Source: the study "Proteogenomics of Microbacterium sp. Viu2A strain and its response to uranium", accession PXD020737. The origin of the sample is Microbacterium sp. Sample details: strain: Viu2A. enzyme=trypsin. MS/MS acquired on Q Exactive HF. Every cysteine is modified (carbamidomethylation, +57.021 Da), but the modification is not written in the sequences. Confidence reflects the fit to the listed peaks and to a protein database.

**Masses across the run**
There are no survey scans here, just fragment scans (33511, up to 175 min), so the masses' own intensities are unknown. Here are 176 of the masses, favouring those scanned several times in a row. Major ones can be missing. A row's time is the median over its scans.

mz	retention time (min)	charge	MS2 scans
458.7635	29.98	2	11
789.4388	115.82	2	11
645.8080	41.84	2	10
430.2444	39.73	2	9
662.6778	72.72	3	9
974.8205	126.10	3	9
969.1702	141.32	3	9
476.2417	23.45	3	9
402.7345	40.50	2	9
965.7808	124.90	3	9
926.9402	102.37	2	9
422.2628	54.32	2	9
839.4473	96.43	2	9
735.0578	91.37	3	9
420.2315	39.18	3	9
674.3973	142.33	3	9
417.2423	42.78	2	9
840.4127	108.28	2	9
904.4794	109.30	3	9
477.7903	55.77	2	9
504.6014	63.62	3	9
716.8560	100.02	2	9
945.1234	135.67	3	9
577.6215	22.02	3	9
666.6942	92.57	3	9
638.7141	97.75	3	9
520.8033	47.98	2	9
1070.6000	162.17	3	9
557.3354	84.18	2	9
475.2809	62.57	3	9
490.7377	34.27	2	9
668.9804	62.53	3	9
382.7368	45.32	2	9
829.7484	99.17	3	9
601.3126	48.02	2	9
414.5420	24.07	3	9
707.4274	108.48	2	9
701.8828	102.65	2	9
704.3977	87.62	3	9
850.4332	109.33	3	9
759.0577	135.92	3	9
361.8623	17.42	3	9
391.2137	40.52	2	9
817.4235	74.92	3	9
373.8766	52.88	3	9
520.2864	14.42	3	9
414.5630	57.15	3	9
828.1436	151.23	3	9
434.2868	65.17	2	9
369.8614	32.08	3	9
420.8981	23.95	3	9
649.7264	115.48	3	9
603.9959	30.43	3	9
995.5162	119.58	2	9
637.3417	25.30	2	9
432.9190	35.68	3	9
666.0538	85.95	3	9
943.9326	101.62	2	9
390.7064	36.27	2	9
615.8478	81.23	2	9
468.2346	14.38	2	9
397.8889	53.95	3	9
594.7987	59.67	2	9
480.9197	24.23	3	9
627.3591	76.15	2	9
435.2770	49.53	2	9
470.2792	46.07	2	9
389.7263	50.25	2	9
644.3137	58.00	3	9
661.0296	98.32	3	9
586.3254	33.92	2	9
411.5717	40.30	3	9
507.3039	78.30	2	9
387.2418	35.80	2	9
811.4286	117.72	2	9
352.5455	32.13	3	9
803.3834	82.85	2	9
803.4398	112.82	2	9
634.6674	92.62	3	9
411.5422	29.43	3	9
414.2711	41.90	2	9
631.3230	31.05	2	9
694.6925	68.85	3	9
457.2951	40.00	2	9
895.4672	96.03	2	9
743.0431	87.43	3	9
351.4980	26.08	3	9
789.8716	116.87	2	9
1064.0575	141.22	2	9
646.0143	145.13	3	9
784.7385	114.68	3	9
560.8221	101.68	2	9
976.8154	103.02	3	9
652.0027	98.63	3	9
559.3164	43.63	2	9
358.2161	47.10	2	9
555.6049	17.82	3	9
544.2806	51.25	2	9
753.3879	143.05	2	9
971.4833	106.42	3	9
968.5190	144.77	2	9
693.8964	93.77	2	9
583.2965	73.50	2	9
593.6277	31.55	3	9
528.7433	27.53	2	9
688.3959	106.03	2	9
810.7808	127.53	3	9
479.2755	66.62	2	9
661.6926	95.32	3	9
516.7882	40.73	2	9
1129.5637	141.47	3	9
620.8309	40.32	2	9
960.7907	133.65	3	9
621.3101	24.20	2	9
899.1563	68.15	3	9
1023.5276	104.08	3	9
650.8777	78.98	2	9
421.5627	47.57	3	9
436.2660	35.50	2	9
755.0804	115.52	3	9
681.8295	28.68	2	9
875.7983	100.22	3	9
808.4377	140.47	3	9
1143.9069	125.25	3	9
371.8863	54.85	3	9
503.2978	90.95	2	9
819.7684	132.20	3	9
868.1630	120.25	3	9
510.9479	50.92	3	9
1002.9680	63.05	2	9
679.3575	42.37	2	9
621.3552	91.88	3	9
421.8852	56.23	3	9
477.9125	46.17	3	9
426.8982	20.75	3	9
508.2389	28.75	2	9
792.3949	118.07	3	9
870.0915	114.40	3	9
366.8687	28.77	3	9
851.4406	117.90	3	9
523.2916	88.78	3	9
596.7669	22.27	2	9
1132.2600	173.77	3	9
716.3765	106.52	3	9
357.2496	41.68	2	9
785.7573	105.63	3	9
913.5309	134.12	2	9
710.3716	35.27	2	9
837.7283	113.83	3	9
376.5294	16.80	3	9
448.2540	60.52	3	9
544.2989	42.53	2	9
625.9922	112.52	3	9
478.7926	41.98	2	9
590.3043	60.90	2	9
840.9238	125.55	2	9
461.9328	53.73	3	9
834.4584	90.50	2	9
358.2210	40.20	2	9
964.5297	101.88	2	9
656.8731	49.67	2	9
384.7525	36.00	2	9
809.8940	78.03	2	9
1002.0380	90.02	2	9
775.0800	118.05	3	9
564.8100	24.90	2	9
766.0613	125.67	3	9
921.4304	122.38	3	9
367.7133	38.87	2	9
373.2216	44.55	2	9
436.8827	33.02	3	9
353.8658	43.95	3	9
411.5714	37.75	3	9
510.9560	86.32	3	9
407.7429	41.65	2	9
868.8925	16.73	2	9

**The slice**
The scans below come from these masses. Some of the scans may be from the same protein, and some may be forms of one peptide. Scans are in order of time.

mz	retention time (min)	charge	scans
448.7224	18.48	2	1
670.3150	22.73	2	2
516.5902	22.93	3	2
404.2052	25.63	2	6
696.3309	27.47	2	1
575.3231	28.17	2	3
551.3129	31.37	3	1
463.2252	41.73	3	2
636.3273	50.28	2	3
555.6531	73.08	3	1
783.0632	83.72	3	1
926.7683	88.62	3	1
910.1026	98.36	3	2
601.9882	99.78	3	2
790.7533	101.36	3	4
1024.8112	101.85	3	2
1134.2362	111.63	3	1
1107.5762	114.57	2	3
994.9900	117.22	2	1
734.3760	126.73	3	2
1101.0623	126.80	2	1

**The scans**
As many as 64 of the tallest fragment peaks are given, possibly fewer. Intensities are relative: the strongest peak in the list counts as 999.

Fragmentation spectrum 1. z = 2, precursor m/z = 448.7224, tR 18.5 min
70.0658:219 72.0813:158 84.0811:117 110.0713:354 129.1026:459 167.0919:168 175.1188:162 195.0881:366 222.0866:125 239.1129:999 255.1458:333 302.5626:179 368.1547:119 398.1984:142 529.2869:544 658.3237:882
Interpreted peaks: 175.1188 -> y1+ +R, 529.2869 -> y4+ +WAP, 658.3237 -> y5+ +E, 398.1984 -> y6++ +H, 239.1129 -> b2+ +TH, 368.1547 -> b3+ +E, 255.1458 -> y2-NH3+, 70.0658 -> P immonium, 110.0713 -> H immonium
Putative peptide: THEWAPR
Estimated confidence: 99%
Source protein: Urocanate hydratase (hutU, A0AAJ6ANV2, Microbacterium maritypicum)

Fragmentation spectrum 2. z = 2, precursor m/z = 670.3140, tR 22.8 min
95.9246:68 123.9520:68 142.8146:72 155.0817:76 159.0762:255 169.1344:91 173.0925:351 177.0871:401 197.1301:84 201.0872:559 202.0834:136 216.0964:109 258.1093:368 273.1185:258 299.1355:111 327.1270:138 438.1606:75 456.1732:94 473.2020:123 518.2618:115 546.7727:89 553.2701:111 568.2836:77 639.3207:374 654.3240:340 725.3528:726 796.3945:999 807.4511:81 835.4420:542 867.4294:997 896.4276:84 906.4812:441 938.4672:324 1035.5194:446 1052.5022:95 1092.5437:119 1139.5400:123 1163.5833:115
Interpreted peaks: 553.2701 -> y4+, 654.3240 -> y5+ +T, 725.3528 -> y6+ +A, 796.3945 -> y7+ +A, 867.4294 -> y8+ +A, 938.4672 -> y9+ +A, 1052.5022 -> y10+ +N, 1139.5400 -> y11+ +S, 201.0872 -> b2+ +AE, 473.2020 -> b5+ +SNA, 456.1732 -> b5-NH3+, 173.0925 -> a2+, 202.0834 -> internal SN, 216.0964 -> internal SQ, 273.1185 -> internal SNA
Putative peptide: AESNAAAATSQYR
Estimated confidence: 99%
Source protein: Choice-of-anchor G family protein (F6W70_12065, A0AAD3X0N5, Microbacterium maritypicum)
Probably co-isolated: APRNEAPVAEGASA/2 at m/z 670.33, with 177.0871 -> y2+, 568.2836 -> b5+, 639.3207 -> b6+, 835.4420 -> b8+, 906.4812 -> b9+, 1035.5194 -> b10+, 1092.5437 -> b11+, 1163.5833 -> b12+

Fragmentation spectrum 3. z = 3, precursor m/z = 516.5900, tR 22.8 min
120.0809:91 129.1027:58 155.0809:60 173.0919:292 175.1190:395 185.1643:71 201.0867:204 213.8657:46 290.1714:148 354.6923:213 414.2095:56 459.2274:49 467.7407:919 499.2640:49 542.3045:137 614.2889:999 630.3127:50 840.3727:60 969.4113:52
Interpreted peaks: 175.1190 -> y1+ +R, 290.1714 -> y4++ +FTR, 354.6923 -> y5++ +E, 467.7407 -> y7++ +PE, 201.0867 -> b2+ +AE, 499.2640 -> b5+ +AAR, 614.2889 -> b6+ +D, 459.2274 -> y7-NH3++, 630.3127 -> y10-NH3++, 173.0919 -> a2+, 414.2095 -> internal AARD, 120.0809 -> F immonium
Putative peptide: AEAARDPEEFTRR
Estimated confidence: 99%
Source protein: Urocanate hydratase (hutU, A0AAJ6ANV2, Microbacterium maritypicum)

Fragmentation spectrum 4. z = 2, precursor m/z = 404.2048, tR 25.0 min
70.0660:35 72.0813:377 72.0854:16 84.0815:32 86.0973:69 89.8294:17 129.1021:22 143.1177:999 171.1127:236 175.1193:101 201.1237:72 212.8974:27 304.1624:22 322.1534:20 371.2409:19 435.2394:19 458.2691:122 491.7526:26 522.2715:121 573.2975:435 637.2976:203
Interpreted peaks: 175.1193 -> y1+ +R, 322.1534 -> y2+ +M[Oxidation], 435.2394 -> y3+ +L, 522.2715 -> y4+ +S, 637.2976 -> y5+ +D, 171.1127 -> b2+ +AV, 371.2409 -> y3-CH4SO+, 458.2691 -> y4-CH4SO+, 573.2975 -> y5-CH4SO+, 143.1177 -> a2+, 201.1237 -> internal SL, 72.0813 -> V immonium, 86.0973 -> L/I immonium
Putative peptide: AVDSLM[Oxidation]R
Estimated confidence: 99%
Source protein: 30S ribosomal protein S10 (rpsJ, A0ACD4B4C1, Microbacterium maritypicum)

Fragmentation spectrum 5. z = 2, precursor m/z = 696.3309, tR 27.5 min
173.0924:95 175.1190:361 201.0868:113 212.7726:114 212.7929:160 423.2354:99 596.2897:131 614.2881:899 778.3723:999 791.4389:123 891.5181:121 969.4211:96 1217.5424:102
Compared with scan 3, this peptide measures about 156.10 Da lighter. Recurring here: scan 3's b2+, b6+ and y1+.
Interpreted peaks: 175.1190 -> y1+ +R, 423.2354 -> y3+ +FT, 778.3723 -> y6+ +PEE, 596.2897 -> y10++, 201.0868 -> b2+ +AE, 614.2881 -> b6+, 969.4211 -> b9+ +PEE, 1217.5424 -> b11+ +FT, 173.0924 -> a2+
Putative peptide: AEAARDPEEFTR
Estimated confidence: 90%
Source protein: Urocanate hydratase (hutU, A0AAJ6ANV2, Microbacterium maritypicum)

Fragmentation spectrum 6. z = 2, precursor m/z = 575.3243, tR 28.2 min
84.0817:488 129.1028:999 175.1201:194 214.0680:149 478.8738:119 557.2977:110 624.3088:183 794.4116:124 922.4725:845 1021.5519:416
Interpreted peaks: 175.1201 -> y1+ +R, 624.3088 -> y5+, 794.4116 -> y7+ +AV, 922.4725 -> y9+ +GA, 1021.5519 -> y10+ +V, 84.0817 -> K-NH3 immonium
Putative peptide: KVGAAVFTSNR
Estimated confidence: 99%
Source protein: Arginine biosynthesis bifunctional protein ArgJ (argJ, A0AAJ6AQ81, Microbacterium maritypicum)

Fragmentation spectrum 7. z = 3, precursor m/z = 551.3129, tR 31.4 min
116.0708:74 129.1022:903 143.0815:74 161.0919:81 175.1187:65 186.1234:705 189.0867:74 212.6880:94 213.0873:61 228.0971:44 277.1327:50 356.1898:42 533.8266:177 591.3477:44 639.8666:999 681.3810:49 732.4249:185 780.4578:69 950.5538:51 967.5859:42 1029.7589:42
Interpreted peaks: 175.1187 -> y1+ +R, 967.5859 -> y9+, 533.8266 -> y10++ +V, 639.8666 -> y12++ +PD, 732.4249 -> y14++ +GK, 189.0867 -> b2+ +ST, 681.3810 -> y6-NH3+, 950.5538 -> y9-NH3+, 228.0971 -> b3-H2O+, 356.1898 -> b4-H2O+, 161.0919 -> a2+, 186.1234 -> internal GK, 213.0873 -> internal PD
Putative peptide: STGKPDVAVVVNRGPR
Estimated confidence: 90%
Source protein: Arginine biosynthesis bifunctional protein ArgJ (argJ, A0AAJ6AQ81, Microbacterium maritypicum)

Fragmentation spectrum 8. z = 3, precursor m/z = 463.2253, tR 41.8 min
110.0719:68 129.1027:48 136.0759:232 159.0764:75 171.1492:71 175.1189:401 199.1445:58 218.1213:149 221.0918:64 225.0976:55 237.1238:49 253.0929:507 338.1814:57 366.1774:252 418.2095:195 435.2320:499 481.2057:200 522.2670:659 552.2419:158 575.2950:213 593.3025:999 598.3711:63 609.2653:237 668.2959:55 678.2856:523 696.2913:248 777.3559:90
Interpreted peaks: 175.1189 -> y1+ +R, 338.1814 -> y2+ +Y, 435.2320 -> y3+ +P, 218.1213 -> y3++, 522.2670 -> y4+ +S, 593.3025 -> y5+ +A, 253.0929 -> b2+ +DH, 366.1774 -> b3+ +L, 481.2057 -> b4+ +D, 552.2419 -> b5+ +A, 609.2653 -> b6+ +G, 696.2913 -> b7+ +S, 418.2095 -> y3-NH3+, 575.2950 -> y5-H2O+, 678.2856 -> b7-H2O+, 777.3559 -> b8-H2O+, 225.0976 -> a2+, 668.2959 -> a7+, 159.0764 -> internal AS, 110.0719 -> H immonium, 136.0759 -> Y immonium
Putative peptide: DHLDAGSVASPYR
Estimated confidence: 99%
Source protein: Urocanate hydratase (hutU, A0AAJ6ANV2, Microbacterium maritypicum)

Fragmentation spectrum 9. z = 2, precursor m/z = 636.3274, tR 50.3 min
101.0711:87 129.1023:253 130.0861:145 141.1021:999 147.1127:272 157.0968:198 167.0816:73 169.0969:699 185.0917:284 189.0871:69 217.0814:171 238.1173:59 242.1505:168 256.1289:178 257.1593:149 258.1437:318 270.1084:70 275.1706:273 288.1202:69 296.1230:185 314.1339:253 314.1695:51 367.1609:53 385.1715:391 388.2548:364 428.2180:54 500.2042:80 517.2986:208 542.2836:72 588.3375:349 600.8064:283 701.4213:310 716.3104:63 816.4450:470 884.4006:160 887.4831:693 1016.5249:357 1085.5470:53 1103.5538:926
Interpreted peaks: 147.1127 -> y1+ +K, 275.1706 -> y2+ +Q, 388.2548 -> y3+ +I, 517.2986 -> y4+ +E, 588.3375 -> y5+ +A, 701.4213 -> y6+ +L, 816.4450 -> y7+ +D, 887.4831 -> y8+ +A, 1016.5249 -> y9+ +E, 1103.5538 -> y10+ +S, 600.8064 -> y11++ +P, 169.0969 -> b2+ +AP, 256.1289 -> b3+ +S, 385.1715 -> b4+ +E, 884.4006 -> b9+, 129.1023 -> y1-H2O+, 130.0861 -> y1-NH3+, 257.1593 -> y2-H2O+, 258.1437 -> y2-NH3+, 1085.5470 -> y10-H2O+, 238.1173 -> b3-H2O+, 367.1609 -> b4-H2O+, 141.1021 -> a2+, 157.0968 -> internal PS-CO, 167.0816 -> internal PS-H2O, 185.0917 -> internal PS, 189.0871 -> internal SE-CO, 217.0814 -> internal SE, 242.1505 -> internal IQ, 270.1084 -> internal SEA-H2O, 288.1202 -> internal SEA, 296.1230 -> internal PSE-H2O, 314.1339 -> internal PSE, 314.1695 -> internal LAE, 101.0711 -> Q immonium
Putative peptide: APSEADLAEIQK
Estimated confidence: 70%
Next best: APSEADLAELQK - 25%
Source protein: Signal recognition particle protein (ffh, A0ACD4B1I5, Microbacterium maritypicum)

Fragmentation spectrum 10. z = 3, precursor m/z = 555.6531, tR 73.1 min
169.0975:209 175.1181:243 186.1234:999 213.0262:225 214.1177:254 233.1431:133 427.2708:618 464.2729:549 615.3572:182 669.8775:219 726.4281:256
Interpreted peaks: 175.1181 -> y1+ +R, 427.2708 -> y7++, 669.8775 -> y12++, 214.1177 -> b2+ +NV, 186.1234 -> a2+
Putative peptide: NVIAADLDPNRVIVR
Estimated confidence: 90%
Source protein: CoA ester lyase (F6W70_08070, A0AAD3X4V8, Microbacterium maritypicum)

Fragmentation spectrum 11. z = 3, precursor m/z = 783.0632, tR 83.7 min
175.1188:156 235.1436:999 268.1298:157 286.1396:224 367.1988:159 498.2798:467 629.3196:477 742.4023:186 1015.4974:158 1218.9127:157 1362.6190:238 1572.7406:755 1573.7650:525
Interpreted peaks: 175.1188 -> y1+ +R, 498.2798 -> y4+ +SHV, 629.3196 -> y5+ +M, 742.4023 -> y6+ +L, 1015.4974 -> y9+ +SGE, 1362.6190 -> y12+ +SEM, 1572.7406 -> y14+ +PI, 235.1436 -> a2+, 268.1298 -> internal PST-H2O, 286.1396 -> internal PST
Putative peptide: VYPSTVKPISEMSGELMSHVR
Estimated confidence: 90%
Source protein: UPF0182 protein F6W70_05645 (F6W70_05645, A0AAD3ZZE3, Microbacterium maritypicum)

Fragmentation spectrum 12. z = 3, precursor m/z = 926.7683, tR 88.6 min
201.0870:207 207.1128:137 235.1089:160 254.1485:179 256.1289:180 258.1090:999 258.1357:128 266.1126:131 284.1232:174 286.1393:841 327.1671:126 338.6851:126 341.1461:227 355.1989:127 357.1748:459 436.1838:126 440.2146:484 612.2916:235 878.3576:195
Interpreted peaks: 878.3576 -> y8+, 286.1393 -> b3+ +VGE, 357.1748 -> b4+ +A, 440.2146 -> b5-H2O+, 612.2916 -> b7-H2O+, 201.0870 -> internal EA, 207.1128 -> internal AY-CO, 235.1089 -> internal AY, 258.1090 -> internal GEA, 436.1838 -> internal NSAY
Putative peptide: VGEATATVLTNDLTHDYVHENSAYAS
Estimated confidence: 60%
Source protein: Arginine biosynthesis bifunctional protein ArgJ (argJ, A0AAJ6AQ81, Microbacterium maritypicum), if the peptide is right

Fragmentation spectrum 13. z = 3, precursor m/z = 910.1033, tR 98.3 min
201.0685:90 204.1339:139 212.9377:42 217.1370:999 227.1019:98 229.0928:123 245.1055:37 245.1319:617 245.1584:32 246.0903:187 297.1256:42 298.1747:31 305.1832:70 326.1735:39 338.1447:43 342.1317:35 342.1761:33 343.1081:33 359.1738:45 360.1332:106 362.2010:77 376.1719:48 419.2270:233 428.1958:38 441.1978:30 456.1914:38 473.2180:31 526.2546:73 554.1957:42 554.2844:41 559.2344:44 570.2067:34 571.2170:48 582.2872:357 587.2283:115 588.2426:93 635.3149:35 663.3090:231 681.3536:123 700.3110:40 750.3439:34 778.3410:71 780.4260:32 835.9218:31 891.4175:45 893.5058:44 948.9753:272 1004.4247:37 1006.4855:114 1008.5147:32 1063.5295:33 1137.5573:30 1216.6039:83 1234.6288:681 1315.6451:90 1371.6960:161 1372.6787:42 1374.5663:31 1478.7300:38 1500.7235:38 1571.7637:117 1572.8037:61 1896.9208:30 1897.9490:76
Interpreted peaks: 204.1339 -> y2+ +GK, 305.1832 -> y3+ +T, 362.2010 -> y4+ +G, 419.2270 -> y5+ +G, 582.2872 -> y6+ +Y, 681.3536 -> y7+ +V, 780.4260 -> y8+ +V, 893.5058 -> y9+ +L, 1137.5573 -> y11+ +ED, 1234.6288 -> y12+ +P, 1371.6960 -> y13+ +H, 1500.7235 -> y14+ +E, 1571.7637 -> y15+ +A, 835.9218 -> y16++ +V, 1896.9208 -> y18+ +PE, 948.9753 -> y18++, 1006.4855 -> y19++ +D, 245.1319 -> b2+ +ML, 376.1719 -> b3+ +M, 1216.6039 -> y12-H2O+, 587.2283 -> b5-NH3+, 700.3110 -> b6-NH3+, 217.1370 -> a2+, 227.1019 -> internal PE, 229.0928 -> internal NN, 246.0903 -> internal MN, 338.1447 -> internal AEH, 342.1317 -> internal DPE, 342.1761 -> internal NNL, 359.1738 -> internal LMN, 360.1332 -> internal MNN, 441.1978 -> internal DPEV, 473.2180 -> internal LMNN, 554.2844 -> internal PEDLV, 663.3090 -> internal PEVAEH
Putative peptide: MLMNNLDPEVAEHPEDLVVYGGTGK
Estimated confidence: 99%
Source protein: Urocanate hydratase (hutU, A0AAJ6ANV2, Microbacterium maritypicum)

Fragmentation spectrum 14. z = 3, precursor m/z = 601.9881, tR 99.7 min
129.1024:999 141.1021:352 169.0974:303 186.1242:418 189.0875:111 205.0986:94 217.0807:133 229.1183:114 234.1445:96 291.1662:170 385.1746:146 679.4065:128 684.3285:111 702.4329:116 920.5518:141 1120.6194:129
Interpreted peaks: 234.1445 -> y2+ +KS, 291.1662 -> y3+ +G, 679.4065 -> y6+ +KLF, 920.5518 -> y8+ +IQ, 1120.6194 -> y10+ +AE, 169.0974 -> b2+ +AP, 385.1746 -> b4+ +SE, 684.3285 -> b7+ +ADL, 141.1021 -> a2+, 186.1242 -> internal GK, 189.0875 -> internal SE-CO, 205.0986 -> internal FG, 217.0807 -> internal SE, 229.1183 -> internal DL
Putative peptide: APSEADLAEIQKLFGKS
Estimated confidence: 90%
Source protein: Signal recognition particle protein (ffh, A0ACD4B1I5, Microbacterium maritypicum)

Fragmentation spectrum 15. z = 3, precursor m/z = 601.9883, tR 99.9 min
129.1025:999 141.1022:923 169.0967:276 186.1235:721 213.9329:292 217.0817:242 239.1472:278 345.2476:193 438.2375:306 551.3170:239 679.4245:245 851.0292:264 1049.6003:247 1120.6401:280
Interpreted peaks: 438.2375 -> y4+, 551.3170 -> y5+ +L, 679.4245 -> y6+ +K, 1049.6003 -> y9+ +EIQ, 1120.6401 -> y10+ +A, 169.0967 -> b2+ +AP, 141.1022 -> a2+, 186.1235 -> internal GK, 217.0817 -> internal SE
Putative peptide: APSEADLAEIQKLFGKS
Estimated confidence: 90%
Source protein: Signal recognition particle protein (ffh, A0ACD4B1I5, Microbacterium maritypicum)

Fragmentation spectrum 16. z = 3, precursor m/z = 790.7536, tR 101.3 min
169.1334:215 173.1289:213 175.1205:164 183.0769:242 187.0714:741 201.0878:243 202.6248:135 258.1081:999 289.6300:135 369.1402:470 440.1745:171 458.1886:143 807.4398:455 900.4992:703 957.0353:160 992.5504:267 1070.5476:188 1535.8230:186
Interpreted peaks: 175.1205 -> y1+ +R, 807.4398 -> y15++, 900.4992 -> y17++ +SV, 957.0353 -> y18++ +L, 992.5504 -> y19++ +A, 201.0878 -> b2+ +EA, 258.1081 -> b3+ +G, 458.1886 -> b5+ +EA, 183.0769 -> b2-H2O+, 369.1402 -> b4-H2O+, 440.1745 -> b5-H2O+, 187.0714 -> internal GE
Putative peptide: EAGEALSVGVVGNAAEVFPELRR
Estimated confidence: 90%
Source protein: Urocanate hydratase (hutU, A0AAJ6ANV2, Microbacterium maritypicum)

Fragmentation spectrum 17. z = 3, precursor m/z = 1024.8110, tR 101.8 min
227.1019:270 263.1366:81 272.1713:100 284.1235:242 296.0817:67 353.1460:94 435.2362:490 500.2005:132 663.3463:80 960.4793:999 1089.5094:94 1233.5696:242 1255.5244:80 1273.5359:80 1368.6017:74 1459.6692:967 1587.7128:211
Interpreted peaks: 272.1713 -> y2+ +PR, 435.2362 -> y3+ +Y, 663.3463 -> y5+ +ID, 960.4793 -> y8+ +PAE, 1089.5094 -> y9+ +E, 1233.5696 -> y11+ +GS, 1459.6692 -> y13+ +PE, 1587.7128 -> y15+ +GA, 263.1366 -> b2+ +VY, 1273.5359 -> b11+, 1255.5244 -> b11-H2O+, 1368.6017 -> b12-H2O+, 227.1019 -> internal PE, 284.1235 -> internal PEG, 500.2005 -> internal PEGSE
Putative peptide: VYFGENSPEYSIVGAPEGSEPAEIDYPR
Estimated confidence: 90%
Source protein: UPF0182 protein F6W70_05645 (F6W70_05645, A0AAD3ZZE3, Microbacterium maritypicum)

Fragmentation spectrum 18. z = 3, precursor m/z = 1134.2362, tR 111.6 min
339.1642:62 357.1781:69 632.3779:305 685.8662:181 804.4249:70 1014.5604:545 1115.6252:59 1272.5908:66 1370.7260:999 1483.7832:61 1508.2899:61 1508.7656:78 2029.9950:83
Interpreted peaks: 632.3779 -> y6+, 804.4249 -> y8+ +GD, 1014.5604 -> y10+ +PI, 1115.6252 -> y11+ +T, 1370.7260 -> y14+ +PGT, 685.8662 -> y14++, 1483.7832 -> y15+ +L, 1508.2899 -> y29++, 2029.9950 -> b19+, 357.1781 -> internal PGTT
Putative peptide: DAPTPDYTEATLRDEAGLLPGTTPIGDGSILSR picked at isotope +1
Estimated confidence: 60%
Source protein: Dipeptidase (NMQ05_07270, A0ACD4B9U6, Microbacterium maritypicum), if the peptide is right

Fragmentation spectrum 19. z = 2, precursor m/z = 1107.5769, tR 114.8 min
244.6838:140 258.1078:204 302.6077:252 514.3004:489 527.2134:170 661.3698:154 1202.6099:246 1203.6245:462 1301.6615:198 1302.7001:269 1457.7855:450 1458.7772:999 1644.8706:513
Interpreted peaks: 514.3004 -> y4+, 661.3698 -> y5+ +F, 1202.6099 -> y11+, 1301.6615 -> y12+ +V, 1457.7855 -> y14+ +GV, 258.1078 -> b3+ +EAG
Putative peptide: EAGEALSVGVVGNAAEVFPELR
Estimated confidence: 90%
Source protein: Urocanate hydratase (hutU, A0AAJ6ANV2, Microbacterium maritypicum)

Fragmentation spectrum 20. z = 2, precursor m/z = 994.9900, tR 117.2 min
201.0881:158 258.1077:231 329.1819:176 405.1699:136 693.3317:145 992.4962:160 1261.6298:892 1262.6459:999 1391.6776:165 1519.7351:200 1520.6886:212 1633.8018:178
Interpreted peaks: 693.3317 -> y6+, 992.4962 -> y8+ +WL, 1261.6298 -> y11+ +PTA, 1519.7351 -> y13+ +EE, 201.0881 -> b2+ +AE, 258.1077 -> b3+ +G
Putative peptide: AEGVLEEPTAWLFGNEAR
Estimated confidence: 90%
Source protein: RNA methyltransferase (MLI01_11450, A0A4Y4B782, Microbacterium maritypicum)

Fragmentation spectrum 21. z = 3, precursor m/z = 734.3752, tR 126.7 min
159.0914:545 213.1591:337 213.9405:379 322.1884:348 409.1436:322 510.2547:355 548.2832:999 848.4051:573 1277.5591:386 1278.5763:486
Interpreted peaks: 322.1884 -> y2+ +FR, 548.2832 -> y4+ +PE, 848.4051 -> y6+ +NW, 1277.5591 -> y10+, 213.1591 -> b2+ +VL, 159.0914 -> W immonium
Putative peptide: VLIANSNLVGDWANWPEFR
Estimated confidence: 90%
Source protein: Urocanate hydratase (hutU, A0AAJ6ANV2, Microbacterium maritypicum)

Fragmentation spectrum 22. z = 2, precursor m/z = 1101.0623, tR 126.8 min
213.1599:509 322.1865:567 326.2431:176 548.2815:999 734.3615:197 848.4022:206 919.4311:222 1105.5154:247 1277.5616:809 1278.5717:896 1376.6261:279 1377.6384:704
The same neutral mass as scan 21, in a different charge state and at about the same time. Recurring here: scan 21's b2+, y2+, y4+, y6+ and y10+.
Interpreted peaks: 322.1865 -> y2+ +FR, 548.2815 -> y4+ +PE, 734.3615 -> y5+ +W, 848.4022 -> y6+ +N, 919.4311 -> y7+ +A, 1105.5154 -> y8+ +W, 1277.5616 -> y10+ +GD, 1376.6261 -> y11+ +V, 213.1599 -> b2+ +VL, 326.2431 -> b3+ +I, 1278.5717 -> y10+ iso1
Putative peptide: VLIANSNLVGDWANWPEFR
Estimated confidence: 99%
Source protein: Urocanate hydratase (hutU, A0AAJ6ANV2, Microbacterium maritypicum)

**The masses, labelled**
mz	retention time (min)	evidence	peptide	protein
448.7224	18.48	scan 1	THEWAPR	hutU
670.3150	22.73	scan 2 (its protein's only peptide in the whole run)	AESNAAAATSQYR	Choice-of-anchor G family protein (A0AAD3X0N5) (rests on one peptide)
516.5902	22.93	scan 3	AEAARDPEEFTRR	hutU
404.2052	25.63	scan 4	AVDSLM[Oxidation]R	rpsJ
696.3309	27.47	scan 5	AEAARDPEEFTR	hutU
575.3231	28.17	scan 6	KVGAAVFTSNR	argJ
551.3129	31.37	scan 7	STGKPDVAVVVNRGPR	argJ
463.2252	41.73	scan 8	DHLDAGSVASPYR	hutU
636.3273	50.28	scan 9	APSEADLAEIQK (I or L uncertain)	ffh
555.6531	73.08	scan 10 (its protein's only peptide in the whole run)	NVIAADLDPNRVIVR	CoA ester lyase (A0AAD3X4V8) (rests on one peptide)
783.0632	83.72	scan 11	VYPSTVKPISEMSGELMSHVR	UPF0182 protein F6W70_05645 (A0AAD3ZZE3)
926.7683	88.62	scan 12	VGEATATVLTNDLTHDYVHENSAYAS (uncertain)	argJ, if the peptide is right
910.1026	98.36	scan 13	MLMNNLDPEVAEHPEDLVVYGGTGK	hutU
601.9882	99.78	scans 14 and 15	APSEADLAEIQKLFGKS	ffh
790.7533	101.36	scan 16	EAGEALSVGVVGNAAEVFPELRR	hutU
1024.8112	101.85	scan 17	VYFGENSPEYSIVGAPEGSEPAEIDYPR	UPF0182 protein F6W70_05645 (A0AAD3ZZE3)
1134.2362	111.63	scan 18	DAPTPDYTEATLRDEAGLLPGTTPIGDGSILSR picked at isotope +1 (uncertain)	Dipeptidase (A0ACD4B9U6), if the peptide is right
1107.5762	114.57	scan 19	EAGEALSVGVVGNAAEVFPELR	hutU
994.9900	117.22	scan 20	AEGVLEEPTAWLFGNEAR	RNA methyltransferase (A0A4Y4B782)
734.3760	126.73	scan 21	VLIANSNLVGDWANWPEFR	hutU
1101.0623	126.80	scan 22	VLIANSNLVGDWANWPEFR	hutU

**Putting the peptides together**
- Scans 1, 3, 5, 8, 13, 16, 19, 21 and 22: 8 peptides of Urocanate hydratase (hutU, A0AAJ6ANV2, Microbacterium maritypicum). These scans cover residues 33-57, 94-119, 231-253, 285-297 and 442-454 of its 554 residues.
- Scans 6 and 7: 2 peptides of Arginine biosynthesis bifunctional protein ArgJ (argJ, A0AAJ6AQ81, Microbacterium maritypicum). These scans cover residues 20-46 of its 385 residues. Scan 12 may belong here too.
- Scans 9, 14 and 15: 2 peptides of Signal recognition particle protein (ffh, A0ACD4B1I5, Microbacterium maritypicum). These scans cover residues 503-519 of its 519 residues.
- Scans 11 and 17: 2 peptides of UPF0182 protein F6W70_05645 (F6W70_05645, A0AAD3ZZE3, Microbacterium maritypicum). These scans cover residues 473-500 and 658-678 of its 970 residues.